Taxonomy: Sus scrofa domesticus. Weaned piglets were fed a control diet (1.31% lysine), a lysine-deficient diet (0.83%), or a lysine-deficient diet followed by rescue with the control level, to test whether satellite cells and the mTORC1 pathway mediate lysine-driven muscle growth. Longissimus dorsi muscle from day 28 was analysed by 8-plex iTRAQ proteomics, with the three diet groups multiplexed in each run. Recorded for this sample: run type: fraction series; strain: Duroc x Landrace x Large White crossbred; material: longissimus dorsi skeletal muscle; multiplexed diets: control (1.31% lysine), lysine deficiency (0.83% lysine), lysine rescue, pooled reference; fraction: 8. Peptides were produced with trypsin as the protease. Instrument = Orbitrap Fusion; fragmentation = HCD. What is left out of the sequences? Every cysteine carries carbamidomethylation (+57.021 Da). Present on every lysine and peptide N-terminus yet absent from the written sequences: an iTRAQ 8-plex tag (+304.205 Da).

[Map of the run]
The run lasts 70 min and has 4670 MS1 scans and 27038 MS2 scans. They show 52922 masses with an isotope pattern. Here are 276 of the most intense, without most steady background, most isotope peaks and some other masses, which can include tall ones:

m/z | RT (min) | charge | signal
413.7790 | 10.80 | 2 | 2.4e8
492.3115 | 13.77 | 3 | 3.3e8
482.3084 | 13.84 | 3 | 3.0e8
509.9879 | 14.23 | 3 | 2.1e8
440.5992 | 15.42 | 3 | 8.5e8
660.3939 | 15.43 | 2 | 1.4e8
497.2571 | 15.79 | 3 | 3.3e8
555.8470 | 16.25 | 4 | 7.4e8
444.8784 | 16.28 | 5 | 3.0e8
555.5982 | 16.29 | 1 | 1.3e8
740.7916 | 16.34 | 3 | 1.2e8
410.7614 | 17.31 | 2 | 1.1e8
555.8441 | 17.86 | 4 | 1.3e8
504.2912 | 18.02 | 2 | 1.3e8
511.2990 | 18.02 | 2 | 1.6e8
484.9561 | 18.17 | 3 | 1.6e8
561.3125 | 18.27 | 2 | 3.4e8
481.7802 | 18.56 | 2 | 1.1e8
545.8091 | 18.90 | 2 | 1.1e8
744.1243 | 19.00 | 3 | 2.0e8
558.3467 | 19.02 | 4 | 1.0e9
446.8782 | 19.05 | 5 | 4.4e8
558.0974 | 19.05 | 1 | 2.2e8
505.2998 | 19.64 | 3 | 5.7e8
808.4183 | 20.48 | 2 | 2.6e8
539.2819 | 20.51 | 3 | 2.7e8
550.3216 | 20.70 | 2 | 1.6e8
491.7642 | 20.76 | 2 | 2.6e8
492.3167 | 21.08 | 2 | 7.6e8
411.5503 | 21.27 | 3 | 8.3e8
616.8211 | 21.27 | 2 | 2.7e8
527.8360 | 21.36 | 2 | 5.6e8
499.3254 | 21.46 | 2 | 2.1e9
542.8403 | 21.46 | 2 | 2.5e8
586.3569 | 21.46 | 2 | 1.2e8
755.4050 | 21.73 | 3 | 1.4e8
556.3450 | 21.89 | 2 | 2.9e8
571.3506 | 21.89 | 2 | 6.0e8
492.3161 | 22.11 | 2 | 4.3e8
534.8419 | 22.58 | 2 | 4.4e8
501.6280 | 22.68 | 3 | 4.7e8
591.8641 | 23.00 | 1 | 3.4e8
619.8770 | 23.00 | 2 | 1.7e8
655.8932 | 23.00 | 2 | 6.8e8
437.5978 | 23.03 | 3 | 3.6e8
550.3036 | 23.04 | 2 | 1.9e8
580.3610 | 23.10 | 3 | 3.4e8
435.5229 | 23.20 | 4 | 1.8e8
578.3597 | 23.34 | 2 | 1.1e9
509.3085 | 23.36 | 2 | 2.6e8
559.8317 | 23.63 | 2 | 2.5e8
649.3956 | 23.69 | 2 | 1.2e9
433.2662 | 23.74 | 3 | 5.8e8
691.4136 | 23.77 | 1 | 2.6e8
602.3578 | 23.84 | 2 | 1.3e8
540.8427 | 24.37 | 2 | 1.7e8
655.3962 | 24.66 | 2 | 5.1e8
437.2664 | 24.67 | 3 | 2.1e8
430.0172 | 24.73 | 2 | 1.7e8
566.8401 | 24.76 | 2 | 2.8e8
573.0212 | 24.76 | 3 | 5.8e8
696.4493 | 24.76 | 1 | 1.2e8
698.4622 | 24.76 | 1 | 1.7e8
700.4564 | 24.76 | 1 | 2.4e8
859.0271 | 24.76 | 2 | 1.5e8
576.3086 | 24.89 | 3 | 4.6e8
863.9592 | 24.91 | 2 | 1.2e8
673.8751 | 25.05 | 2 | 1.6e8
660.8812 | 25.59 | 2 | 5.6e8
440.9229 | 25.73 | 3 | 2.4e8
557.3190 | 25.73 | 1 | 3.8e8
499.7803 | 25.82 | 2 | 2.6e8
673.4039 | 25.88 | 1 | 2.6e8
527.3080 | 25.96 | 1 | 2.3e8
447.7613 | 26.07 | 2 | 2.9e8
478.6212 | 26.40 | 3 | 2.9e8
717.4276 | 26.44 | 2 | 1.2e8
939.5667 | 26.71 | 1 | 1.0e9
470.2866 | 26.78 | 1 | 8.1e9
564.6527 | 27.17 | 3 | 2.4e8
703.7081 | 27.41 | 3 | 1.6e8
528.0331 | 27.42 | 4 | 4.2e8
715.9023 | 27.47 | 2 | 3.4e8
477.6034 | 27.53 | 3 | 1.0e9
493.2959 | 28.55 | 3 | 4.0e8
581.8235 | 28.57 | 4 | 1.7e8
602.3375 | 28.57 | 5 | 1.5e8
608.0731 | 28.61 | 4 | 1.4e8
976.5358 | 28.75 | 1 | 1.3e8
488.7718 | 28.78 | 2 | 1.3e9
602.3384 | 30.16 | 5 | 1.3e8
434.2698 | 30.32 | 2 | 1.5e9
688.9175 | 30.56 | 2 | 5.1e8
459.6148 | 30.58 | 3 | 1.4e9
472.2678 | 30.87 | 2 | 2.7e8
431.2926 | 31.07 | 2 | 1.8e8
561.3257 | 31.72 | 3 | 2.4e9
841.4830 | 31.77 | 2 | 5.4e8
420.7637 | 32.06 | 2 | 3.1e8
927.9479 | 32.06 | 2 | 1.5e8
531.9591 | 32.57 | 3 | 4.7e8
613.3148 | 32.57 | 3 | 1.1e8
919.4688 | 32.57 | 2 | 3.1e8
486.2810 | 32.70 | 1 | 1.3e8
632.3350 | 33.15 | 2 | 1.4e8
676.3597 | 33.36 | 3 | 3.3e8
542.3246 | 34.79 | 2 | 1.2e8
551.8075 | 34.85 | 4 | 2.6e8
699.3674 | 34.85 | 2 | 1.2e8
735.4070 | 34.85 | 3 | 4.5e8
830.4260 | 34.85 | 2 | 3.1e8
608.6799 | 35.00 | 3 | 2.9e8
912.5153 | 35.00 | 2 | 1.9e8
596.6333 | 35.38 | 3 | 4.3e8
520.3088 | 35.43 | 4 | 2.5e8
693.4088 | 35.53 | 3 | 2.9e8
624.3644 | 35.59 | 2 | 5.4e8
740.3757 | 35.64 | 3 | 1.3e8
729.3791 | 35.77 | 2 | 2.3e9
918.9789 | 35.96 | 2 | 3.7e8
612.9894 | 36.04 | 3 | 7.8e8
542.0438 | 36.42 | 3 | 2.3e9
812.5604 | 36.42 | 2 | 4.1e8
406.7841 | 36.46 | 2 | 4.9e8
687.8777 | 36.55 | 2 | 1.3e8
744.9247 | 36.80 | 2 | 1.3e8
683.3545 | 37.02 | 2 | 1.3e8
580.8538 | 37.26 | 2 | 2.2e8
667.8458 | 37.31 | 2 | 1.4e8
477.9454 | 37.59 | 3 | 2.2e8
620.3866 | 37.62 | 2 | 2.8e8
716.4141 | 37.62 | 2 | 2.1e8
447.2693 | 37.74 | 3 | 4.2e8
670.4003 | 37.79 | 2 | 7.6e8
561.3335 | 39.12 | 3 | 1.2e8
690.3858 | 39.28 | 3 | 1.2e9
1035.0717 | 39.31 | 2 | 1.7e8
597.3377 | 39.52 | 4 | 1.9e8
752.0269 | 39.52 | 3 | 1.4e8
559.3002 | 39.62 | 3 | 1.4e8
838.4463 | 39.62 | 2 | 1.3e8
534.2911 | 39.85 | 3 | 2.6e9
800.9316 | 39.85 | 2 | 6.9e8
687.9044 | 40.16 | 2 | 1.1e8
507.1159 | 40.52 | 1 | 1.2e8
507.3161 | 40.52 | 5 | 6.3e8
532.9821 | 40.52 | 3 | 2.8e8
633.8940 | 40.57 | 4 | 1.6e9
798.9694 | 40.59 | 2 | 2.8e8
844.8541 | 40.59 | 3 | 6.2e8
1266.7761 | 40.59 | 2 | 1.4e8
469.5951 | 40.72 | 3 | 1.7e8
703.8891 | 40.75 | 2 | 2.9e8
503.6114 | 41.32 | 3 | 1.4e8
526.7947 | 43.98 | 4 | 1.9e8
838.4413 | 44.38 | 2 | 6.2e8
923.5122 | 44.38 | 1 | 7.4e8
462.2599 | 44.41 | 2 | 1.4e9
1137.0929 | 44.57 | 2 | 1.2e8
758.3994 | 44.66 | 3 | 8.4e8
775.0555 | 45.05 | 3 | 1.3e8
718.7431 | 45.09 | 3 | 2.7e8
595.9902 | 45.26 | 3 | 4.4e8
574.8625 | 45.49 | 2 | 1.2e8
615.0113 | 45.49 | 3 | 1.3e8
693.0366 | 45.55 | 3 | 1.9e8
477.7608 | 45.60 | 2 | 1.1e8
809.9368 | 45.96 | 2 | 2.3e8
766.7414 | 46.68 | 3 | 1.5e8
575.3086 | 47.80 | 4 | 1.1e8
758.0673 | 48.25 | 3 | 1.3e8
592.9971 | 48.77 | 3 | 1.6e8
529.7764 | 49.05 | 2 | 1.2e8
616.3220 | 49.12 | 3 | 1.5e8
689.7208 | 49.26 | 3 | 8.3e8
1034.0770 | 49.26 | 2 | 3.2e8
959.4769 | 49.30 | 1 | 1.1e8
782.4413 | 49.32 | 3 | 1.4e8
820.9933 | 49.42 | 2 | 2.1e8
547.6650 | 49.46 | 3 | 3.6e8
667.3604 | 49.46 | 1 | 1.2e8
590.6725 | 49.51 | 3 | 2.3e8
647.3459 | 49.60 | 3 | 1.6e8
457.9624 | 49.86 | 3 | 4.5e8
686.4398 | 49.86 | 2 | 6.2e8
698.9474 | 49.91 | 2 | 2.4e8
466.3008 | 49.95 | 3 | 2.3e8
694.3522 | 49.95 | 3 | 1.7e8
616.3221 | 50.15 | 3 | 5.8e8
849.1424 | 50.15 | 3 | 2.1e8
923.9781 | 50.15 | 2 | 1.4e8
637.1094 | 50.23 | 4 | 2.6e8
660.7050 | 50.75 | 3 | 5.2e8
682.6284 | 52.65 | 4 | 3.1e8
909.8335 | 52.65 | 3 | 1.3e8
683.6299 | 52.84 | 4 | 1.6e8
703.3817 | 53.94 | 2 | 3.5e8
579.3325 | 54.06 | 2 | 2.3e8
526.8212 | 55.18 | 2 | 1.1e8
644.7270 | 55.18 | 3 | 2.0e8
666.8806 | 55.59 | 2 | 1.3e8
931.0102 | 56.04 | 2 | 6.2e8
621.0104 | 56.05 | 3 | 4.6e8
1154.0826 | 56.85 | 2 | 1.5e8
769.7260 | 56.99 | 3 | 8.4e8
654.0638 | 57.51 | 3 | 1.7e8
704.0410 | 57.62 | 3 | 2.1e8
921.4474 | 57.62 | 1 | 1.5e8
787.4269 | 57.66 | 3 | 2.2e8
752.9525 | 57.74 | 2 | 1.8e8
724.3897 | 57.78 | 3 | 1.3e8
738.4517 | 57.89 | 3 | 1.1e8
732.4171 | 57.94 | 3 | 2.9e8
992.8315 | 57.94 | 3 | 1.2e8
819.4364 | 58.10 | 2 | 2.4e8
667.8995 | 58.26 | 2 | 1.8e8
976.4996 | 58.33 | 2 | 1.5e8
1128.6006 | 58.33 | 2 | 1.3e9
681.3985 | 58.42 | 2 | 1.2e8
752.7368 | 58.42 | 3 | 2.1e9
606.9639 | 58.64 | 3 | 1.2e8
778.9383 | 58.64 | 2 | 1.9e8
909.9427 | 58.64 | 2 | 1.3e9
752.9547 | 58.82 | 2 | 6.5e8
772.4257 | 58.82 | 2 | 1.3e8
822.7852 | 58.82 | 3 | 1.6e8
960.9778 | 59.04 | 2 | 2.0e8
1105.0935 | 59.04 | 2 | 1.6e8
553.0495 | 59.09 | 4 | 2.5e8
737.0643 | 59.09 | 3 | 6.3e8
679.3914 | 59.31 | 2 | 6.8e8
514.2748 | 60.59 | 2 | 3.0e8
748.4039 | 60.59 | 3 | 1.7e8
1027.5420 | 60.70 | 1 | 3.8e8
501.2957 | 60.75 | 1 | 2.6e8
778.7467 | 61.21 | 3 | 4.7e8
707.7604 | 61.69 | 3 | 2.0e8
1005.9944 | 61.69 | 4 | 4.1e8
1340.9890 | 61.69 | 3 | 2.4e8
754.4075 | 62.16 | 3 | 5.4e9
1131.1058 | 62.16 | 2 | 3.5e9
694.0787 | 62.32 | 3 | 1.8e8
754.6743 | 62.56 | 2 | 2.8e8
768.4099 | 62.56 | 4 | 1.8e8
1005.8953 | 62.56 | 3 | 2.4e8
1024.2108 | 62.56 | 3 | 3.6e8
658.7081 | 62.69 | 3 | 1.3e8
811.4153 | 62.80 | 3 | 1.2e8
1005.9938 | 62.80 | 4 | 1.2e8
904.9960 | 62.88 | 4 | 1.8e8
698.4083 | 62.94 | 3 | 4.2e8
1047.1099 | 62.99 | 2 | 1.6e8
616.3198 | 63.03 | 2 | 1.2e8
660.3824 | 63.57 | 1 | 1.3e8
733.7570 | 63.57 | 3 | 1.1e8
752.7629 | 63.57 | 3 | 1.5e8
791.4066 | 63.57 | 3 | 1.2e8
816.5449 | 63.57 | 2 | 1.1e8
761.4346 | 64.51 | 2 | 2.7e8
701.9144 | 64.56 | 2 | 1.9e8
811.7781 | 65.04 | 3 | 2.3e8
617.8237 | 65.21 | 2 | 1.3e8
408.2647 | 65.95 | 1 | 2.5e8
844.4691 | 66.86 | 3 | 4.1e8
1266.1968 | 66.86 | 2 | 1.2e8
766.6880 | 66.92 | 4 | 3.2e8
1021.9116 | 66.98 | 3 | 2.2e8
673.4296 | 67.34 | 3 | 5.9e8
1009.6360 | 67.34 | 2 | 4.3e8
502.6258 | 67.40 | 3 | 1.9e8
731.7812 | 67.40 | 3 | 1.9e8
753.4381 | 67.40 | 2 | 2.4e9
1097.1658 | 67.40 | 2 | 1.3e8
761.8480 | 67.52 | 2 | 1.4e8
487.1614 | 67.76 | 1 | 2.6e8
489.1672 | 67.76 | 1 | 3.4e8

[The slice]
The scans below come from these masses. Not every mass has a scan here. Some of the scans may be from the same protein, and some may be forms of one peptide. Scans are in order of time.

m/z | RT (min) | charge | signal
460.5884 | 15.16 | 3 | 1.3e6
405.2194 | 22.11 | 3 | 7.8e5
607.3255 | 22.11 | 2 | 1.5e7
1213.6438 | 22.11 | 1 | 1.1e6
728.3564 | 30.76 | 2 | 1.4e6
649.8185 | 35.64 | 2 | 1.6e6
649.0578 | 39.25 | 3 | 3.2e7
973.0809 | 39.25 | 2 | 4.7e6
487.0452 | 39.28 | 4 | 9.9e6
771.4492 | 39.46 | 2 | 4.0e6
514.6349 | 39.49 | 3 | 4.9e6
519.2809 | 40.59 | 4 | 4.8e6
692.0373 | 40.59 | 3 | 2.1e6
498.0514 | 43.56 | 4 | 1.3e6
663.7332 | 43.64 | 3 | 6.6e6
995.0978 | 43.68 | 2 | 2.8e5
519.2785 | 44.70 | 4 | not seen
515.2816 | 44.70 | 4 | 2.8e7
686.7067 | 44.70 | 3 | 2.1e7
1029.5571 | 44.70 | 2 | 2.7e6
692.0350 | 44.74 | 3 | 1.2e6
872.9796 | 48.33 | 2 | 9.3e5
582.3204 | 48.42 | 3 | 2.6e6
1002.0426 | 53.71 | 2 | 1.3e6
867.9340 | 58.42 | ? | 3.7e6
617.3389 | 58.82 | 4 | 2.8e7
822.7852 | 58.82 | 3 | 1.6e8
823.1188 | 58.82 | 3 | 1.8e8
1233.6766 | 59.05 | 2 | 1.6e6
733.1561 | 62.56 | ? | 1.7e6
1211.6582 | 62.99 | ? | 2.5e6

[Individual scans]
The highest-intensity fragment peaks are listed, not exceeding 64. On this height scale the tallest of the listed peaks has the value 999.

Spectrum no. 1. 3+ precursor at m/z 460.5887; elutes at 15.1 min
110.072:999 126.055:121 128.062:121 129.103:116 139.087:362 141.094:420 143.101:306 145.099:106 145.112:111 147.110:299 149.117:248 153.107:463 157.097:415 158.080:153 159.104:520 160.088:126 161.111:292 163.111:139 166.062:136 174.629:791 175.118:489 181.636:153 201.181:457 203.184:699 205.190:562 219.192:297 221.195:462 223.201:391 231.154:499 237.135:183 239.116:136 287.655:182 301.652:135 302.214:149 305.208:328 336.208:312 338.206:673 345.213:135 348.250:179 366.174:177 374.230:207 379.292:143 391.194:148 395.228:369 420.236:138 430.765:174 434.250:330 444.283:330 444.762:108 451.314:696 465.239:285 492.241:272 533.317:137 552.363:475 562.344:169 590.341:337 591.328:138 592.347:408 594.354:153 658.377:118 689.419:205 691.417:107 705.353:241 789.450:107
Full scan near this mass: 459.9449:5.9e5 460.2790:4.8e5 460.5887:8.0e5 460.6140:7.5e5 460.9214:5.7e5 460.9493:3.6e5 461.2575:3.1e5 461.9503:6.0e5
Identified fragments: y1+ 175.12, y3+ 391.19, y4+ 492.24, y6+ 705.35, b3++ 338.21, b4+ 789.45, b4++ 395.23, b5++ 444.76, b3-NH3+ 658.38
Peptide: RVN(deam)NVTSER
Estimated confidence: tentative, 60%
Next best: n/a
Source protein: SH3 domain-containing protein (A0A8D1MNM1), if the peptide is right

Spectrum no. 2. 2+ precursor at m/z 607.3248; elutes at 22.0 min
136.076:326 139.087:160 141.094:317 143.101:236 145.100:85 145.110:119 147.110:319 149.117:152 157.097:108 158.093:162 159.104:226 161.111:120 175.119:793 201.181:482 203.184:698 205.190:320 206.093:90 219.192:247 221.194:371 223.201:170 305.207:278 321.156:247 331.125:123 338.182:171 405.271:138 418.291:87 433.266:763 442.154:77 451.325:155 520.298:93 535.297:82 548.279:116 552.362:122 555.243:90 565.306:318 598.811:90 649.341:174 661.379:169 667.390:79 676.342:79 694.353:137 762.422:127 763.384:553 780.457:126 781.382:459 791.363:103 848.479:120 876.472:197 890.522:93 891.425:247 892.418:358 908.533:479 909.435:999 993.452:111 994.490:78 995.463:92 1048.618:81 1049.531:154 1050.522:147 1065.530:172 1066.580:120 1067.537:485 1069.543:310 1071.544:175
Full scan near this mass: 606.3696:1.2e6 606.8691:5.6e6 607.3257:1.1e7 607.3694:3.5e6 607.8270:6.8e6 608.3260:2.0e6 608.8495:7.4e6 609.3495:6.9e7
Identified fragments: y1+ 175.12, y2+ 338.18, y4+ 565.31, y5+ 694.35, y6+ 781.38, b1+ 433.27, b2+ 520.30, b3+ 649.34, b4+ 763.38, b5+ 876.47, y1-NH3+ 158.09, y2-NH3+ 321.16, y4-NH3+ 548.28, y5-H2O+ 676.34, a1+ 405.27, a5+ 848.48, precursor-NH3++ 598.81, int SEN 331.13, Imm-Y 136.08
Peptide: QSENLYR
Estimated confidence: firm, 99%
Next best: n/a
Source protein: SH3 domain-containing protein (A0A8D1MNM1)

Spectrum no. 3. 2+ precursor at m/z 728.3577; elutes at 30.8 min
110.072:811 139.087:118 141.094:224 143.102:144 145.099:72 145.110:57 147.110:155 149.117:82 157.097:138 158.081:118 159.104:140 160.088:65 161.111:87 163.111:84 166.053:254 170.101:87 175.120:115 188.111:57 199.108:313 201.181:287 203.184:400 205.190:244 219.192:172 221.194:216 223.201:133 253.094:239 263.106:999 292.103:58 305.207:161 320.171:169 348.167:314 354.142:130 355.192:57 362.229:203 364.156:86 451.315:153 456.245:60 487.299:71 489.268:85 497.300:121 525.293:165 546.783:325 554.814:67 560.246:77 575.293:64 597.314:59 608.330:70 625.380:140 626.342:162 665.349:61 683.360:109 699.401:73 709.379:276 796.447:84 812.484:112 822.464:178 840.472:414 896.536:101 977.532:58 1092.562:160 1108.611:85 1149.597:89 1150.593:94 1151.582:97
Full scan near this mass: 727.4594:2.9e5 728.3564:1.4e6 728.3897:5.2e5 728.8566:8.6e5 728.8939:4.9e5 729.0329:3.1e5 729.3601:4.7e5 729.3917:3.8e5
Identified fragments: y1+ 166.05, y2+ 263.11, y3+ 364.16, b1+ 362.23, b2+ 525.29, b3+ 626.34, b5+ 840.47, b6+ 977.53, b6++ 489.27, b7+ 1092.56, b7++ 546.78, b8++ 597.31, y2-CH4SO+ 199.11, b3-H2O+ 608.33, b4-H2O+ 709.38, b5-H2O+ 822.46, a2+ 497.30, a5+ 812.48, int HD 253.09, int HDT 354.14, Imm-H 110.07
Peptide: GYTTIHDTPM(ox)
Estimated confidence: good, 95%
Next best: n/a
Source protein: SH3 domain-containing protein (A0A8D1MNM1)

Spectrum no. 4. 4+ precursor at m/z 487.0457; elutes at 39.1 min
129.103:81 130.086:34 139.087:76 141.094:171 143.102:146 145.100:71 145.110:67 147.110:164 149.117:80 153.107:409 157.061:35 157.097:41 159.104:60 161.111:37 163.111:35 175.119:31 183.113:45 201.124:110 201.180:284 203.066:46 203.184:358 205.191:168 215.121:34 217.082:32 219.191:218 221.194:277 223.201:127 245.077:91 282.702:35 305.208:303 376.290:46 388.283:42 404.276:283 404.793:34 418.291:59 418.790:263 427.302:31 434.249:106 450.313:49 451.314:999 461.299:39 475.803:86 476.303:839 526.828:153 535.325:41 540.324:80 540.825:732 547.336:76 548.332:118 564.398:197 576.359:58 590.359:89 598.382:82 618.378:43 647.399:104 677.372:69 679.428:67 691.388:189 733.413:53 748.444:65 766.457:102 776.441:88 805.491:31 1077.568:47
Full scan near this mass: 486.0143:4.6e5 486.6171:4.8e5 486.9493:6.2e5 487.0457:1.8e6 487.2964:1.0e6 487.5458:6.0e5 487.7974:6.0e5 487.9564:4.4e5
Identified fragments: y1+ 451.31, y2+ 564.40, y2++ 282.70, y3+ 679.43, y4+ 766.46, b1+ 404.28, b2++ 418.79, b3++ 476.30, b4++ 540.83, b5++ 590.36, b7++ 691.39, y4-H2O+ 748.44, int SD 203.07, int DE-CO 217.08, int DE 245.08, int KD 548.33, int KDE 677.37, int KDEV 776.44, whole tag 305.21
Peptide: VKDEVSDLK
Estimated confidence: firm, 99%
Next best: n/a
Source protein: SH3 domain-containing protein (A0A8D1MNM1)

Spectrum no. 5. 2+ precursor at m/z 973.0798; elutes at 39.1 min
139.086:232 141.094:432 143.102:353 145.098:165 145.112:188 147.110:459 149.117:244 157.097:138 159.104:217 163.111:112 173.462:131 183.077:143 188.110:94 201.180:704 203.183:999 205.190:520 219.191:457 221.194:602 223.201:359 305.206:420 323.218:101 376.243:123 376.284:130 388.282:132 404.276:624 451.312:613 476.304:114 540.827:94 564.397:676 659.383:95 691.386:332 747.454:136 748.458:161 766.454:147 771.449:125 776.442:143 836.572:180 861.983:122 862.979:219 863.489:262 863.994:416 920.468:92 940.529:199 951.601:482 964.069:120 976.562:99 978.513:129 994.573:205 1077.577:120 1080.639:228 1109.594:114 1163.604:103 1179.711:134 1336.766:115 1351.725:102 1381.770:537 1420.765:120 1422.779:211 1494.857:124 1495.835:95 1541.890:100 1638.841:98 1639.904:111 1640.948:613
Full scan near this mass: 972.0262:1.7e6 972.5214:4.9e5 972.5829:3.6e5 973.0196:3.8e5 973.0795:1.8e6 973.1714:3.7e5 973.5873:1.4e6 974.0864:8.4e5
The same neutral mass as scan 4, at another charge and at about the same time. Shared peaks include scan 4's b1+, b4++, b7++, y1+, y2+ and y4+.
Identified fragments: y1+ 451.31, y2+ 564.40, y4+ 766.45, y6+ 994.57, y7+ 1109.59, y8+ 1541.89, y8++ 771.45, b1+ 404.28, b2+ 836.57, b3+ 951.60, b4+ 1080.64, b4++ 540.83, b5+ 1179.71, b7+ 1381.77, b7++ 691.39, b8+ 1494.86, y4-H2O+ 748.46, y6-H2O+ 976.56, a1+ 376.28, precursor-H2O++ 964.07, int KDEV 776.44
Peptide: VKDEVSDLK
Estimated confidence: firm, 99%
Next best: n/a
Source protein: SH3 domain-containing protein (A0A8D1MNM1)

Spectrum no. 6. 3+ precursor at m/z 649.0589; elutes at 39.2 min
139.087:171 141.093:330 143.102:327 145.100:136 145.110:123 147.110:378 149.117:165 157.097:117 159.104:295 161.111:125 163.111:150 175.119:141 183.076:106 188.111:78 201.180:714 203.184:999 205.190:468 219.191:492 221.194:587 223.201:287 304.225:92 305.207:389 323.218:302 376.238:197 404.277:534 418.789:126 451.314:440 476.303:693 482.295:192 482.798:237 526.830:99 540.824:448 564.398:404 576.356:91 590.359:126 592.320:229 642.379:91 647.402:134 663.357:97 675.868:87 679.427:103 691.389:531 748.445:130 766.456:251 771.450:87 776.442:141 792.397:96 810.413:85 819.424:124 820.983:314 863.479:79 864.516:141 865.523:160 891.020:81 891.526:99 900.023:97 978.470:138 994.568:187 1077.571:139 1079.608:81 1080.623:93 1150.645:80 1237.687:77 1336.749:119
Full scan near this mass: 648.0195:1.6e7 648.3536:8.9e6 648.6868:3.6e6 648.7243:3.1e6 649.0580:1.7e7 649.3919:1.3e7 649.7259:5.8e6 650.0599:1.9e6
Same neutral mass as scan 4, at another charge and at about the same time. Recurring here: scan 4's b3++, b4++, b5++, b7++, y1+, y2+, y3+ and y4+.
Identified fragments: y1+ 451.31, y2+ 564.40, y3+ 679.43, y4+ 766.46, y5+ 865.52, y6+ 994.57, y8++ 771.45, b1+ 404.28, b2++ 418.79, b3++ 476.30, b4++ 540.82, b5++ 590.36, b7++ 691.39, y4-H2O+ 748.45, int KDEV 776.44
Peptide: VKDEVSDLK
Estimated confidence: firm, 99%
Next best: n/a
Source protein: SH3 domain-containing protein (A0A8D1MNM1)

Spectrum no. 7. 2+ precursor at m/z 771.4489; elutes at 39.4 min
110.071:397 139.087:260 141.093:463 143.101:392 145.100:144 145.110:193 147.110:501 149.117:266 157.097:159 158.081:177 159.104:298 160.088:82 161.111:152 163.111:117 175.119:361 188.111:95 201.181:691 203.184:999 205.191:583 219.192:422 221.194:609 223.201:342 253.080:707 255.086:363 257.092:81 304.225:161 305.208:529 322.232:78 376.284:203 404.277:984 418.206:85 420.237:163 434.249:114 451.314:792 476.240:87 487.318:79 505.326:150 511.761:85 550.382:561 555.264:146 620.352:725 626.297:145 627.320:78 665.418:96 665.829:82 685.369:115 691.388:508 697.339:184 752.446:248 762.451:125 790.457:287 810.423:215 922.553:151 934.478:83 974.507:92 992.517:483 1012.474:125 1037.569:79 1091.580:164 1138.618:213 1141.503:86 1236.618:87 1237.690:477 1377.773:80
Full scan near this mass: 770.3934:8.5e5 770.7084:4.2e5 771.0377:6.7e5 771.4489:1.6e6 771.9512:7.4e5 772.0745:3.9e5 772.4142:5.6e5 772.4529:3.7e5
Identified fragments: y1+ 451.31, y2+ 550.38, y3+ 665.42, y4+ 752.45, y6+ 922.55, y7+ 1037.57, y8+ 1138.62, b1+ 404.28, b2+ 505.33, b3+ 620.35, b4+ 691.39, b5+ 790.46, b7+ 992.52, b8+ 1091.58, b2-H2O+ 487.32, b7-H2O+ 974.51, a1+ 376.28, precursor-H2O++ 762.45
Peptide: VTDAVSDVK
Estimated confidence: firm, 99%
Next best: n/a
Source protein: SH3 domain-containing protein (A0A8D1MNM1)

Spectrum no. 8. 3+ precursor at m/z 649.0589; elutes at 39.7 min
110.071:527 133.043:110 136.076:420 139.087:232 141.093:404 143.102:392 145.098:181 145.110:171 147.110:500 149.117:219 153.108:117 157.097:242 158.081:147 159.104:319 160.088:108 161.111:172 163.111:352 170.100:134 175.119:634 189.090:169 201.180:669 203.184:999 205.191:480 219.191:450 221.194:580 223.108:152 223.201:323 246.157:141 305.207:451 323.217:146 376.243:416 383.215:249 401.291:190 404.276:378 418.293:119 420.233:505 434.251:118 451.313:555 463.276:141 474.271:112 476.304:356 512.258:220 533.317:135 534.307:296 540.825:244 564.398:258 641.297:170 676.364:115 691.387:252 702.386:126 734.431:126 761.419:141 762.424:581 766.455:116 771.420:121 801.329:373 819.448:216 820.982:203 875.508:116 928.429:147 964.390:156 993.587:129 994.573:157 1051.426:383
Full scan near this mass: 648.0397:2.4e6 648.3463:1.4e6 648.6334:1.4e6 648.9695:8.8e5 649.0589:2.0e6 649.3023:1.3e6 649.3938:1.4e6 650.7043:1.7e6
The same precursor as scan 6. Shared peaks include scan 6's b1+, b3++, b4++, b7++, y1+, y2+, y4+ and y6+.
Identified fragments: y1+ 451.31, y2+ 564.40, y4+ 766.46, y6+ 994.57, b1+ 404.28, b3++ 476.30, b4++ 540.83, b7++ 691.39
Peptide: VKDEVSDLK
Estimated confidence: good, 90%
Next best: n/a
Source protein: SH3 domain-containing protein (A0A8D1MNM1)

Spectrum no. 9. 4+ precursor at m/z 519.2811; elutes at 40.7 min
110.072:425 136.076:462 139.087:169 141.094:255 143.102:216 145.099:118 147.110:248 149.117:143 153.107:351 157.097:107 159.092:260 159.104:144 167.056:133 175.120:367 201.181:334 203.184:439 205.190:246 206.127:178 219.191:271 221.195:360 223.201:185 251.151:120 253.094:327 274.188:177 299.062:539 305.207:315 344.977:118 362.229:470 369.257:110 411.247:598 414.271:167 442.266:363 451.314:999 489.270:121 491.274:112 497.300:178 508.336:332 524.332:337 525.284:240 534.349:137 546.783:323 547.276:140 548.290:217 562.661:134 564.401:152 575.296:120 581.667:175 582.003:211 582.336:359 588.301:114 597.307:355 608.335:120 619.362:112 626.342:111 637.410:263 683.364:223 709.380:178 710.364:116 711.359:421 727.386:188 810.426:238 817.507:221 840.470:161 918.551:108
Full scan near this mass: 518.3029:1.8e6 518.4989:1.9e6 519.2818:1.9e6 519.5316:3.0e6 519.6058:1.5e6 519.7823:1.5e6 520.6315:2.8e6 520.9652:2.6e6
Compared with scan 3, this peptide measures about 618.39 Da heavier. The peaks in common include scan 3's b1+, b3+, b5+, b6++, b7++ and b8++.
Identified fragments: y1+ 175.12, y2+ 274.19, y3+ 411.25, y3++ 206.13, y4+ 524.33, y5+ 637.41, b1+ 362.23, b3+ 626.34, b4+ 727.39, b5+ 840.47, b6++ 489.27, b7++ 546.78, b8++ 597.31, y7-CH4SO+ 817.51, y8-CH4SO+ 918.55, b3-H2O+ 608.34, b4-H2O+ 709.38, b8-H2O++ 588.30, a2+ 497.30, Imm-H 110.07, Imm-Y 136.08
Peptide: GYTTIHDTPM(ox)LLHVR
Estimated confidence: firm, 99%
Next best: n/a
Source protein: SH3 domain-containing protein (A0A8D1MNM1)

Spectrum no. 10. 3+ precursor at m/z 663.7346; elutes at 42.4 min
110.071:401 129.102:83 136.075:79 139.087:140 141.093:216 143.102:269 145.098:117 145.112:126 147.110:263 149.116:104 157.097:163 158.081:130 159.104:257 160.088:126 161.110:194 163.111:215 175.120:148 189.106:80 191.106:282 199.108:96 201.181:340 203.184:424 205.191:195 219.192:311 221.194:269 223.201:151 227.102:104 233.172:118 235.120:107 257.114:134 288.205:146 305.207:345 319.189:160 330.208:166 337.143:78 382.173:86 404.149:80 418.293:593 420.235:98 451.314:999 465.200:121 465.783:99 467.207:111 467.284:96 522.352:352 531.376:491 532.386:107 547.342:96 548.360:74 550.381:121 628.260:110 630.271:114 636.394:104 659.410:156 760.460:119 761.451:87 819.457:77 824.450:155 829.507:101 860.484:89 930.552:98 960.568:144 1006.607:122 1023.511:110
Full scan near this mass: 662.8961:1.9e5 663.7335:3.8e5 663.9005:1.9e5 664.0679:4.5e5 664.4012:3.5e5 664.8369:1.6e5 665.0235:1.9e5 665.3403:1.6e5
Identified fragments: y1+ 451.31, y2+ 522.35, y3+ 659.41, y3++ 330.21, y4+ 760.46, y6+ 960.57, b1+ 418.29, b2+ 531.38, b5+ 829.51, b6+ 930.55, Imm-H 110.07
Peptide: ILPSNTVSLTHAK
Estimated confidence: firm, 99%
Next best: n/a
Source protein: SH3 domain-containing protein (A0A8D1MNM1)

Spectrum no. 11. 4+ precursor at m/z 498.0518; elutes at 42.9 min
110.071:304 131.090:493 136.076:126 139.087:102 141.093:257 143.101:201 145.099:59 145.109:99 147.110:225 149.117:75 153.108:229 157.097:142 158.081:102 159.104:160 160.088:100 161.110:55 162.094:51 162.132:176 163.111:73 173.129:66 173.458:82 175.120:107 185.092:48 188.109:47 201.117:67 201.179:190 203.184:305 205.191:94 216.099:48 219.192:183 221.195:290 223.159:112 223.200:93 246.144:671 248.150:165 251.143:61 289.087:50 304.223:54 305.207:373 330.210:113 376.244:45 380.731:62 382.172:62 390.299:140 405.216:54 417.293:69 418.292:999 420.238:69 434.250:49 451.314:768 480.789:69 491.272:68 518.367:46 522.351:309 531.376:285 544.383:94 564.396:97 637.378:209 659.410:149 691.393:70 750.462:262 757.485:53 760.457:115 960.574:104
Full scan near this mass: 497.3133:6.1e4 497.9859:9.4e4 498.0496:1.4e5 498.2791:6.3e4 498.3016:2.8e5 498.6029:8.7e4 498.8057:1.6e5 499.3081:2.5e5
Same neutral mass as scan 10, at another charge. Shared peaks include scan 10's b1+, b2+, y1+, y2+, y3+, y3++, y4+ and y6+.
Identified fragments: y1+ 451.31, y2+ 522.35, y3+ 659.41, y3++ 330.21, y4+ 760.46, y4++ 380.73, y6+ 960.57, y6++ 480.79, b1+ 418.29, b2+ 531.38, a1+ 390.30, Imm-H 110.07
Peptide: ILPSNTVSLTHAK
Estimated confidence: firm, 99%
Next best: n/a
Source protein: SH3 domain-containing protein (A0A8D1MNM1)

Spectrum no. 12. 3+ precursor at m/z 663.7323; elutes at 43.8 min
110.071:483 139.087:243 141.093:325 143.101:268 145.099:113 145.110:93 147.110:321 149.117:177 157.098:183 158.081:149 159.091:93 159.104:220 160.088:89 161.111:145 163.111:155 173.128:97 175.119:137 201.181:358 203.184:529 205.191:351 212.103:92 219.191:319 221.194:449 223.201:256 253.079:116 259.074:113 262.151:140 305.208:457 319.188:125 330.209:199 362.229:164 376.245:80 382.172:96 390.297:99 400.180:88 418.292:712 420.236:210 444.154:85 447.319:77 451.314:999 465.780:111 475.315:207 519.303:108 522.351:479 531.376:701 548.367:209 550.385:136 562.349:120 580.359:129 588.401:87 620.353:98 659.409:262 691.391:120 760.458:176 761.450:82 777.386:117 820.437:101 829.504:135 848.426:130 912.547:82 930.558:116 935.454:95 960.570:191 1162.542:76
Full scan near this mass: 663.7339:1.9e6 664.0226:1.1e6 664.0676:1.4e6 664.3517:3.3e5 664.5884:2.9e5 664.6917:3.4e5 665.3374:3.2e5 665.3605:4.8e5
Same neutral mass as scan 11, at another charge. Shared peaks include scan 11's b1+, b2+, y1+, y2+, y3+, y3++, y4+ and y6+.
Identified fragments: y1+ 451.31, y2+ 522.35, y3+ 659.41, y3++ 330.21, y4+ 760.46, y6+ 960.57, b1+ 418.29, b2+ 531.38, b5+ 829.50, b6+ 930.56, b6-H2O+ 912.55, a1+ 390.30, int PSNT 400.18, Imm-H 110.07, whole tag 305.21
Peptide: ILPSNTVSLTHAK
Estimated confidence: firm, 99%
Next best: n/a
Source protein: SH3 domain-containing protein (A0A8D1MNM1)

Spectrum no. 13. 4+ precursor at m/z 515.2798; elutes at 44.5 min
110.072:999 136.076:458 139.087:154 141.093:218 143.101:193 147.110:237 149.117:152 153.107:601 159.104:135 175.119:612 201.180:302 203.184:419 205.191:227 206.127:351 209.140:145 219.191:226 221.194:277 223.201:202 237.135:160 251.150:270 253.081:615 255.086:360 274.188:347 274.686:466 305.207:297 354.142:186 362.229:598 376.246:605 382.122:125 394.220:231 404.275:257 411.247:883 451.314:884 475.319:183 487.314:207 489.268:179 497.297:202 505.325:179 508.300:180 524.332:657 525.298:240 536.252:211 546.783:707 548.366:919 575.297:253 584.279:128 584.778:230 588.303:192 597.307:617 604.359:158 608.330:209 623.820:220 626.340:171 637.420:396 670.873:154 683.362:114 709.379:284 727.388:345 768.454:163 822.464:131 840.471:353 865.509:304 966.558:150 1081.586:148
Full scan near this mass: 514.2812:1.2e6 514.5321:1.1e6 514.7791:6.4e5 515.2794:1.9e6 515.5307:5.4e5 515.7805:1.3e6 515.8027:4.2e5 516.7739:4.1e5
Against scan 9, this peptide measures about 16.01 Da lighter. The peaks in common include that scan's b7++, b8++, y1+, y2+, y3+, y3++, y4+ and y5+.
Identified fragments: y1+ 175.12, y2+ 274.19, y3+ 411.25, y3++ 206.13, y4+ 524.33, y5+ 637.42, y6+ 768.45, y7+ 865.51, y8+ 966.56, y9+ 1081.59, b1+ 362.23, b2+ 525.30, b3+ 626.34, b4+ 727.39, b5+ 840.47, b6++ 489.27, b7++ 546.78, b8++ 597.31, y3-NH3+ 394.22, b3-H2O+ 608.33, b4-H2O+ 709.38, b5-H2O+ 822.46, b8-H2O++ 588.30, a2+ 497.30, int HV-CO 209.14, int HV 237.14, int IH 251.15, int HDT 354.14, Imm-H 110.07, Imm-Y 136.08
Peptide: GYTTIHDTPMLLHVR
Estimated confidence: firm, 99%
Next best: n/a
Source protein: SH3 domain-containing protein (A0A8D1MNM1)

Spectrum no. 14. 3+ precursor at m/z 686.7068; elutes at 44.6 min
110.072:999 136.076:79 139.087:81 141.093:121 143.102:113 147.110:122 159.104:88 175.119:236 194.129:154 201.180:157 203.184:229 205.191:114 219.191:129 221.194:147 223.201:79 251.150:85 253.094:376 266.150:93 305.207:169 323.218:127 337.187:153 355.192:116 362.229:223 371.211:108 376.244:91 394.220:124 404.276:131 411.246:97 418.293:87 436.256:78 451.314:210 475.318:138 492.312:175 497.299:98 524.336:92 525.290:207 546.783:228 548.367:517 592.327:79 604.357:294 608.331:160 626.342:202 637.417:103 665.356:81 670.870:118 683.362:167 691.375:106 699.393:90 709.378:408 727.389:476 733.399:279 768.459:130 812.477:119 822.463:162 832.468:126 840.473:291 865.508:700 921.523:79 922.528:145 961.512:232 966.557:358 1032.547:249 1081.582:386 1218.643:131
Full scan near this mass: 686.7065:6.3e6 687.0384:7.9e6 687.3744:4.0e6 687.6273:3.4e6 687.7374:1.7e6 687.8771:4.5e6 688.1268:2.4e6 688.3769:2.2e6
The same neutral mass as scan 13, in a different charge state and at about the same time. The peaks in common include scan 13's y1+, y3+, y4+, y5+, y6+, y7+, y8+ and y9+.
Identified fragments: y1+ 175.12, y3+ 411.25, y4+ 524.34, y5+ 637.42, y6+ 768.46, y7+ 865.51, y8+ 966.56, y9+ 1081.58, y10+ 1218.64, b1+ 362.23, b2+ 525.29, b3+ 626.34, b4+ 727.39, b5+ 840.47, b7++ 546.78, y3-NH3+ 394.22, b3-H2O+ 608.33, b4-H2O+ 709.38, b5-H2O+ 822.46, a2+ 497.30, a5+ 812.48, int IH 251.15, int HD 253.09, int PMLLH 592.33, Imm-H 110.07, Imm-Y 136.08
Peptide: GYTTIHDTPMLLHVR
Estimated confidence: firm, 99%
Next best: n/a
Source protein: SH3 domain-containing protein (A0A8D1MNM1)

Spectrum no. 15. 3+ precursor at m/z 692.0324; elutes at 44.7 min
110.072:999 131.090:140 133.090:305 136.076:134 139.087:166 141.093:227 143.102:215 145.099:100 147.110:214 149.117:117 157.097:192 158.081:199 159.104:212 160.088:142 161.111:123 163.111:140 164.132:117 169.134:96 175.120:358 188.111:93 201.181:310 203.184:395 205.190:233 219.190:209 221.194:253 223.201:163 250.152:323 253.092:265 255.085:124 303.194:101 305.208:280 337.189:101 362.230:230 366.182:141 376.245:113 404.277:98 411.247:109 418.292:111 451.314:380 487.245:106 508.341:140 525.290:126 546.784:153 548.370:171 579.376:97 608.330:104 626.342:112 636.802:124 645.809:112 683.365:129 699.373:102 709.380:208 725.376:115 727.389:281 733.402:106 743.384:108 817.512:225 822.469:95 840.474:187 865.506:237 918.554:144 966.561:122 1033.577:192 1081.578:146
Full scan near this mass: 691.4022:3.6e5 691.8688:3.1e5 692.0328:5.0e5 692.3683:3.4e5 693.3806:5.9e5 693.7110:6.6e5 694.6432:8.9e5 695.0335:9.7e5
The same neutral mass as scan 9, at another charge, but 4 min later. A modification may sit on another residue here, which would move the fragments between the two sites. Recurring here: that scan's b1+, b3+, b4+, b5+, y1+ and y3+.
Identified fragments: y1+ 175.12, y3+ 411.25, y7+ 865.51, y8+ 966.56, y9+ 1081.58, b1+ 362.23, b2+ 525.29, b3+ 626.34, b4+ 727.39, b5+ 840.47, b3-H2O+ 608.33, b4-H2O+ 709.38, b5-H2O+ 822.47, Imm-H 110.07, Imm-Y 136.08
Peptide: GYTTIH(ox)DTPMLLHVR
Estimated confidence: fair, 80%
Next best: GYTTIHDTPM(ox)LLHVR (speculative, 20%)
The fragments leave the site open.
Source protein: SH3 domain-containing protein (A0A8D1MNM1)

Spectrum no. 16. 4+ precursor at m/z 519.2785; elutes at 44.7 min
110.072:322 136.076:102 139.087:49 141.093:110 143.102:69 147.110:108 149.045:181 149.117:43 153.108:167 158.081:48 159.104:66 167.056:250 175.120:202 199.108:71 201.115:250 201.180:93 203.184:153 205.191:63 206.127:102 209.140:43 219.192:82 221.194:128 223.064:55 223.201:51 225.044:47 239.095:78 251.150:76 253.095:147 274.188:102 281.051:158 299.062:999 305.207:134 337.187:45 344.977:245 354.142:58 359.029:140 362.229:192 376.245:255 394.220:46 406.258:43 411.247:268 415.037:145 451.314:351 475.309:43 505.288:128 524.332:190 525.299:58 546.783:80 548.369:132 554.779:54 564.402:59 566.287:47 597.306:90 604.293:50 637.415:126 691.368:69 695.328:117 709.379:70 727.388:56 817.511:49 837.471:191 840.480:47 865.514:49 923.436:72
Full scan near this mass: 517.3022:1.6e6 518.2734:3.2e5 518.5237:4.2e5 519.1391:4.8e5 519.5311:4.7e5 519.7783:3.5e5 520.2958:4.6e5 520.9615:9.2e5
Same precursor as scan 9, but 4 min later. Shared peaks include scan 9's b7++, b8++, y1+, y2+, y3+, y3++, y4+ and y5+.
Identified fragments: y1+ 175.12, y2+ 274.19, y3+ 411.25, y3++ 206.13, y4+ 524.33, y5+ 637.42, b1+ 362.23, b2+ 525.30, b4+ 727.39, b5+ 840.48, b7++ 546.78, b8++ 597.31, y3-NH3+ 394.22, y7-CH4SO+ 817.51, b4-H2O+ 709.38, int HDT 354.14, Imm-H 110.07, Imm-Y 136.08
Peptide: GYTTIHDTPM(ox)LLHVR
Estimated confidence: firm, 99%
Next best: n/a
Source protein: SH3 domain-containing protein (A0A8D1MNM1)

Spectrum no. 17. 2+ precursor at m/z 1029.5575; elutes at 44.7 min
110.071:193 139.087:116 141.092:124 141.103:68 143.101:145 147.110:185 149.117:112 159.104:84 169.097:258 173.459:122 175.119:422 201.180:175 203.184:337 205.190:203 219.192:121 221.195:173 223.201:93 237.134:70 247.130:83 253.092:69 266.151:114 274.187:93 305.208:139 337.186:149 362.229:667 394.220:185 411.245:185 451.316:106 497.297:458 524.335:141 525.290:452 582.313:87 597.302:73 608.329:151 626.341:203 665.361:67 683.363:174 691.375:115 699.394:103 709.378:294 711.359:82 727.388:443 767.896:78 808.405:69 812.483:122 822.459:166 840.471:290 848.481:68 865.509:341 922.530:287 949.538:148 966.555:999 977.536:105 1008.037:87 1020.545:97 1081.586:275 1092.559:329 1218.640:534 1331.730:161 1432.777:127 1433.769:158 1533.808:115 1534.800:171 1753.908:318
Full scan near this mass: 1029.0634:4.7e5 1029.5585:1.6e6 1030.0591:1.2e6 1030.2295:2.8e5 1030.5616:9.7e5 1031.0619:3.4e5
The same neutral mass as scan 14, in a different charge state and at about the same time. Shared peaks include scan 14's b5+, y1+, y3+, y4+, y7+, y8+, y9+ and y10+.
Identified fragments: y1+ 175.12, y2+ 274.19, y3+ 411.25, y4+ 524.34, y7+ 865.51, y8+ 966.56, y9+ 1081.59, y10+ 1218.64, y11+ 1331.73, y12+ 1432.78, y13+ 1533.81, b1+ 362.23, b2+ 525.29, b3+ 626.34, b4+ 727.39, b5+ 840.47, b6+ 977.54, b7+ 1092.56, b8++ 597.30, b10++ 711.36, b11+ 1534.80, b11++ 767.90, y3-NH3+ 394.22, y7-NH3+ 848.48, y8-NH3+ 949.54, b3-H2O+ 608.33, b4-H2O+ 709.38, b5-H2O+ 822.46, a2+ 497.30, a4+ 699.39, a5+ 812.48, precursor-H2O++ 1020.55, int HV 237.13, int HD 253.09, Imm-H 110.07, y12+ M+1 1433.77
Peptide: GYTTIHDTPMLLHVR
Estimated confidence: firm, 99%
Next best: n/a
Source protein: SH3 domain-containing protein (A0A8D1MNM1)

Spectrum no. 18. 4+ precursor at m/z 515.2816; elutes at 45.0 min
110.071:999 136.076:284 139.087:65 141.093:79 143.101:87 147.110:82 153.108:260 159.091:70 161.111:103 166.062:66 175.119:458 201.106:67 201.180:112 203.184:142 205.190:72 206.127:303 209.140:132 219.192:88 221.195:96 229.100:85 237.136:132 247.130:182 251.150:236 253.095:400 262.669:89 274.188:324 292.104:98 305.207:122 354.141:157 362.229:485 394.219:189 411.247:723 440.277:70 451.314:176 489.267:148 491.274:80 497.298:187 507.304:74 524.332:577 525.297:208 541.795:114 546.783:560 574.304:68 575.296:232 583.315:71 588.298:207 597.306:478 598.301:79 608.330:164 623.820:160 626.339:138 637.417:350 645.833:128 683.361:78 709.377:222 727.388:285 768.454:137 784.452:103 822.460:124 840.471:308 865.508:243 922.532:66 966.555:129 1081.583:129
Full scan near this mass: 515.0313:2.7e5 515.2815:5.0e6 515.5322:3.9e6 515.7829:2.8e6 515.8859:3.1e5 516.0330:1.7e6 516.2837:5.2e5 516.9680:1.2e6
The same neutral mass as scan 14, in a different charge state and at about the same time. Shared peaks include that scan's y1+, y3+, y4+, y5+, y6+, y7+, y8+ and y9+.
Identified fragments: y1+ 175.12, y2+ 274.19, y3+ 411.25, y3++ 206.13, y4+ 524.33, y4++ 262.67, y5+ 637.42, y6+ 768.45, y7+ 865.51, y8+ 966.56, y9+ 1081.58, b1+ 362.23, b2+ 525.30, b3+ 626.34, b4+ 727.39, b5+ 840.47, b6++ 489.27, b7++ 546.78, b8++ 597.31, b9++ 645.83, y3-NH3+ 394.22, y4-NH3+ 507.30, b3-H2O+ 608.33, b4-H2O+ 709.38, b5-H2O+ 822.46, b8-H2O++ 588.30, a2+ 497.30, int PM-CO 201.11, int HV-CO 209.14, int PM 229.10, int HV 237.14, int IH 251.15, int HD 253.10, int HDT 354.14, Imm-H 110.07, Imm-Y 136.08
Peptide: GYTTIHDTPMLLHVR
Estimated confidence: firm, 99%
Next best: n/a
Source protein: SH3 domain-containing protein (A0A8D1MNM1)

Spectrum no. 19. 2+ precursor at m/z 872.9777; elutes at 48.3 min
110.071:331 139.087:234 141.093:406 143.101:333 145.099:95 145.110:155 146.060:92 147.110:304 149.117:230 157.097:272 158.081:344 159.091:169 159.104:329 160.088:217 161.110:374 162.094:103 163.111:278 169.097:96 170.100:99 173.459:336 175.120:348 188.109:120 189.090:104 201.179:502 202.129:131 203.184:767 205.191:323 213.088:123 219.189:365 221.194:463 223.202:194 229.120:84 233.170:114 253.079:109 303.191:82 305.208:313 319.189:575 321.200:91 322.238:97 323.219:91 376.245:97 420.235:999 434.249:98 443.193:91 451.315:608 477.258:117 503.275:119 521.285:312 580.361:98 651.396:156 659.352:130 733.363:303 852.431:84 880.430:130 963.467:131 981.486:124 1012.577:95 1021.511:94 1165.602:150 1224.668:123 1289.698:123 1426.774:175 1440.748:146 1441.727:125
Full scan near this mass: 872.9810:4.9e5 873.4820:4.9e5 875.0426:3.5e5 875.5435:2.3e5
Identified fragments: y1+ 451.32, y2+ 580.36, y3+ 651.40, y6+ 1012.58, y8+ 1224.67, b1+ 420.24, b2+ 521.29, b4+ 733.36, b5+ 880.43, b6+ 981.49, b8+ 1165.60, b2-H2O+ 503.28, b6-H2O+ 963.47, a5+ 852.43
Peptide: DTPDFTLAEK
Estimated confidence: firm, 99%
Next best: n/a
Source protein: SH3 domain-containing protein (A0A8D1MNM1)

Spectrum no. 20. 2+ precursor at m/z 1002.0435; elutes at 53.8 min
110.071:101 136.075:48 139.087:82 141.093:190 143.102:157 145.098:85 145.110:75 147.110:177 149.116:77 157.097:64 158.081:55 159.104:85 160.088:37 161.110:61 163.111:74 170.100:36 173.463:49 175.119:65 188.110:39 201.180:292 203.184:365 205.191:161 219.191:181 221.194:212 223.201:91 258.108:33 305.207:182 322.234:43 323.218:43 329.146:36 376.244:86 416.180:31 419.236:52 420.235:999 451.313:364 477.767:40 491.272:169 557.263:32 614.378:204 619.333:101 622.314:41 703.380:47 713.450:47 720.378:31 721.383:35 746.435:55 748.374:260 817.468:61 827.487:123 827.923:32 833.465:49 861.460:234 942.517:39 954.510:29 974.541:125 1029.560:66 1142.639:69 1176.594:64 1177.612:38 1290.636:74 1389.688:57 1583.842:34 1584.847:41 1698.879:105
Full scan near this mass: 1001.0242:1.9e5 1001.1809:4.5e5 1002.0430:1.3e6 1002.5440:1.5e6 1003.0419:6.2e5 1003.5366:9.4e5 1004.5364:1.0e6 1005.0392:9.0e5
Identified fragments: y1+ 451.31, y2+ 614.38, y3+ 713.45, y4+ 827.49, y5+ 942.52, y6+ 1029.56, y7+ 1142.64, y11+ 1583.84, b1+ 420.24, b2+ 491.27, b3+ 619.33, b4+ 748.37, b5+ 861.46, b6+ 974.54, b8+ 1176.59, b9+ 1290.64, b10+ 1389.69, a4+ 720.38, a5+ 833.47, int QE 258.11, int AQE 329.15, Imm-Y 136.08, y11+ M+1 1584.85
Peptide: N(deam)AQEILSDNVYK
Estimated confidence: firm, 99%
Next best: n/a
Source protein: SH3 domain-containing protein (A0A8D1MNM1)

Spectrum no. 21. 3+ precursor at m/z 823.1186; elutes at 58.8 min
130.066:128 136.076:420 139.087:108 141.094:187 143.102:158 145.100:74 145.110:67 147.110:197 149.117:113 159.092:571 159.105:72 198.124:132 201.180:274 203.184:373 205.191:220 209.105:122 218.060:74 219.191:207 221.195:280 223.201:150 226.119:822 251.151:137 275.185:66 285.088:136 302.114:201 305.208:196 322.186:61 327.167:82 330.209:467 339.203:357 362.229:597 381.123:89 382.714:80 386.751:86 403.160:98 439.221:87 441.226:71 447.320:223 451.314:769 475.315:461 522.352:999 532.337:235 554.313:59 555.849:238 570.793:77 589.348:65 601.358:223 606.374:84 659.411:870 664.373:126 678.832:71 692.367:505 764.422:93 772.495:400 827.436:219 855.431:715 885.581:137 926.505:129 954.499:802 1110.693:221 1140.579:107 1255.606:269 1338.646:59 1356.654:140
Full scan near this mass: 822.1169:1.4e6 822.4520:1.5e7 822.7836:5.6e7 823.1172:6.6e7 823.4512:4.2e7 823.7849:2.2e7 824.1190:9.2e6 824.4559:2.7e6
Identified fragments: y1+ 451.31, y2+ 522.35, y3+ 659.41, y3++ 330.21, y4+ 772.50, y4++ 386.75, y5+ 885.58, y7+ 1110.69, y7++ 555.85, y8++ 606.37, b1+ 362.23, b2+ 475.32, b3+ 532.34, b4+ 692.37, b5+ 855.43, b6+ 954.50, b7+ 1140.58, b8+ 1255.61, b9+ 1356.65, b9-H2O+ 1338.65, a2+ 447.32, a4+ 664.37, a5+ 827.44, a6+ 926.51, int PQ-CO 198.12, int HA 209.11, int GC 218.06, int PQ 226.12, int LH 251.15, int WD 302.11, int LHA 322.19, int TPQ 327.17, int PQI 339.20, int GCY 381.12, int WDT 403.16, int PQILH 589.35, Imm-Y 136.08, Imm-W 159.09
Peptide: GIGCYVWDTPQILHAK as its M+1 isotope
Estimated confidence: good, 90%
Next best: n/a
Source protein: SH3 domain-containing protein (A0A8D1MNM1)

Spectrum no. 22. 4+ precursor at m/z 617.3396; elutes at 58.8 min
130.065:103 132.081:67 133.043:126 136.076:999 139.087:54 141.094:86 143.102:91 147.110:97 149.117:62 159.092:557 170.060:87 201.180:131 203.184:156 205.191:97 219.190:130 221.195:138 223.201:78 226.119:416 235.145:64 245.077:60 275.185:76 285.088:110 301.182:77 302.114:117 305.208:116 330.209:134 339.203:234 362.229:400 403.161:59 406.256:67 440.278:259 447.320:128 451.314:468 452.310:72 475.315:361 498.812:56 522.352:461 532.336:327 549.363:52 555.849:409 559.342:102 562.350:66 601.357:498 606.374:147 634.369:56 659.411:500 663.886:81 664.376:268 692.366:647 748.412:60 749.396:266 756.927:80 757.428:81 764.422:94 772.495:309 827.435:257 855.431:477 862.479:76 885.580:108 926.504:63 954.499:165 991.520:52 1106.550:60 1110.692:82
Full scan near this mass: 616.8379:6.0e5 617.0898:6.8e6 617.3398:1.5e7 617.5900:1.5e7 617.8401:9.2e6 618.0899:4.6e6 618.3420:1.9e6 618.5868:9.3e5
Identified fragments: y1+ 451.31, y2+ 522.35, y3+ 659.41, y3++ 330.21, y4+ 772.50, y5+ 885.58, y7+ 1110.69, y7++ 555.85, y8++ 606.37, y9++ 663.89, y10++ 756.93, b1+ 362.23, b2+ 475.32, b3+ 532.34, b4+ 692.37, b5+ 855.43, b6+ 954.50, y6-NH3++ 498.81, y10-NH3++ 748.41, a2+ 447.32, a4+ 664.38, a5+ 827.44, a6+ 926.50, int PQ 226.12, int WD 302.11, int PQI 339.20, int WDT 403.16, Imm-C(cam) 133.04, Imm-Y 136.08, Imm-W 159.09, y10++ M+1 757.43
Peptide: GIGCYVWDTPQILHAK
Estimated confidence: firm, 99%
Next best: n/a
Source protein: SH3 domain-containing protein (A0A8D1MNM1)

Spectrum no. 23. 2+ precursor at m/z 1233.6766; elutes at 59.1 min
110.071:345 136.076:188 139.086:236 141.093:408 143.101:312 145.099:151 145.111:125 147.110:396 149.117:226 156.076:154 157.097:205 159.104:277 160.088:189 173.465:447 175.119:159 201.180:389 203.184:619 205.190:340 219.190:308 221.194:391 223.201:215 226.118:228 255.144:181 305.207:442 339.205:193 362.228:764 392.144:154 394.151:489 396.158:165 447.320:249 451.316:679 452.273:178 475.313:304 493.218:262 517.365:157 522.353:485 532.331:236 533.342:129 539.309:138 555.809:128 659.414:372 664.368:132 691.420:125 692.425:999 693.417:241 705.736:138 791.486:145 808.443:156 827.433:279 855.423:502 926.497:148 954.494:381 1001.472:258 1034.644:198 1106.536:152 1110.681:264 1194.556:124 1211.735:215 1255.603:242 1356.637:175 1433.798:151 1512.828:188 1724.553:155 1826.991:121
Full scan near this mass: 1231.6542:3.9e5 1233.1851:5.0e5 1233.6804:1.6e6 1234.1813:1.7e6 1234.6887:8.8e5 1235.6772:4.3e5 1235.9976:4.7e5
Same neutral mass as scan 22, in a different charge state and at about the same time. Recurring here: scan 22's b2+, b3+, b5+, b6+, y1+, y2+, y3+ and y7+.
Identified fragments: y1+ 451.32, y2+ 522.35, y3+ 659.41, y7+ 1110.68, y8+ 1211.74, y10+ 1512.83, b1+ 362.23, b2+ 475.31, b3+ 532.33, b5+ 855.42, b6+ 954.49, b8+ 1255.60, b9+ 1356.64, a2+ 447.32, a5+ 827.43, a6+ 926.50, Imm-H 110.07, Imm-Y 136.08, whole tag 305.21
Peptide: GIGCYVWDTPQILHAK
Estimated confidence: firm, 99%
Next best: n/a
Source protein: SH3 domain-containing protein (A0A8D1MNM1)

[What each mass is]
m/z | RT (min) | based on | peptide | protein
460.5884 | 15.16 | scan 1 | RVN(deam)NVTSER (uncertain) | SH3 domain-containing protein (A0A8D1MNM1), if the peptide is right
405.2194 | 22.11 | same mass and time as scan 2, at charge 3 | QSENLYR | SH3 domain-containing protein (A0A8D1MNM1)
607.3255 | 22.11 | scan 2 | QSENLYR | SH3 domain-containing protein (A0A8D1MNM1)
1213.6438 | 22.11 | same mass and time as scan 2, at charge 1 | QSENLYR | SH3 domain-containing protein (A0A8D1MNM1)
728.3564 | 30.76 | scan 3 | GYTTIHDTPM(ox) | SH3 domain-containing protein (A0A8D1MNM1)
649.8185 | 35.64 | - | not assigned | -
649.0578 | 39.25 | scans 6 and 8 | VKDEVSDLK | SH3 domain-containing protein (A0A8D1MNM1)
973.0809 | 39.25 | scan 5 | VKDEVSDLK | SH3 domain-containing protein (A0A8D1MNM1)
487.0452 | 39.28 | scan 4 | VKDEVSDLK | SH3 domain-containing protein (A0A8D1MNM1)
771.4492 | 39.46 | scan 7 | VTDAVSDVK | SH3 domain-containing protein (A0A8D1MNM1)
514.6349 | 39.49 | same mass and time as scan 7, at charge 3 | VTDAVSDVK | SH3 domain-containing protein (A0A8D1MNM1)
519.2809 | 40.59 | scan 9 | GYTTIHDTPM(ox)LLHVR | SH3 domain-containing protein (A0A8D1MNM1)
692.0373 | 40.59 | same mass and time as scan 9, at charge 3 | GYTTIHDTPM(ox)LLHVR | SH3 domain-containing protein (A0A8D1MNM1)
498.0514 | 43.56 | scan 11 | ILPSNTVSLTHAK | SH3 domain-containing protein (A0A8D1MNM1)
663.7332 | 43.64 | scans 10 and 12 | ILPSNTVSLTHAK | SH3 domain-containing protein (A0A8D1MNM1)
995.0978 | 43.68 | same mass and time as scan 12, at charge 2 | ILPSNTVSLTHAK | SH3 domain-containing protein (A0A8D1MNM1)
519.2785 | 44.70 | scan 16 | GYTTIHDTPM(ox)LLHVR | SH3 domain-containing protein (A0A8D1MNM1)
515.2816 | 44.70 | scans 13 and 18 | GYTTIHDTPMLLHVR | SH3 domain-containing protein (A0A8D1MNM1)
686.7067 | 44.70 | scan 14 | GYTTIHDTPMLLHVR | SH3 domain-containing protein (A0A8D1MNM1)
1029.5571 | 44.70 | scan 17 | GYTTIHDTPMLLHVR | SH3 domain-containing protein (A0A8D1MNM1)
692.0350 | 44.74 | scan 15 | GYTTIH(ox)DTPMLLHVR (site uncertain) | SH3 domain-containing protein (A0A8D1MNM1)
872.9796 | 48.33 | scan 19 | DTPDFTLAEK | SH3 domain-containing protein (A0A8D1MNM1)
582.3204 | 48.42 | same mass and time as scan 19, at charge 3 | DTPDFTLAEK | SH3 domain-containing protein (A0A8D1MNM1)
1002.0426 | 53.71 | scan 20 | N(deam)AQEILSDNVYK | SH3 domain-containing protein (A0A8D1MNM1)
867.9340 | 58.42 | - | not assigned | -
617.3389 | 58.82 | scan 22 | GIGCYVWDTPQILHAK | SH3 domain-containing protein (A0A8D1MNM1)
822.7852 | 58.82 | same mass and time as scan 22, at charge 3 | GIGCYVWDTPQILHAK | SH3 domain-containing protein (A0A8D1MNM1)
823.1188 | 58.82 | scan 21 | GIGCYVWDTPQILHAK as its M+1 isotope | SH3 domain-containing protein (A0A8D1MNM1)
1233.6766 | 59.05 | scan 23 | GIGCYVWDTPQILHAK | SH3 domain-containing protein (A0A8D1MNM1)
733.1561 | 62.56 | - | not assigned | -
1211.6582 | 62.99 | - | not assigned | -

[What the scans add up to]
- Scans 2, 3, 4, 5, 6, 7, 8, 9, 10, 11, 12, 13, 14, 15, 16, 17, 18, 19, 20, 21, 22 and 23: 9 peptides of SH3 domain-containing protein (A0A8D1MNM1). These scans cover residues 4585-4596, 4604-4619, 4713-4725, 4941-4947, 5324-5332, 5349-5358, 5484-5498 and 5500-5508 of its 6666 residues. Scan 1 may belong here too.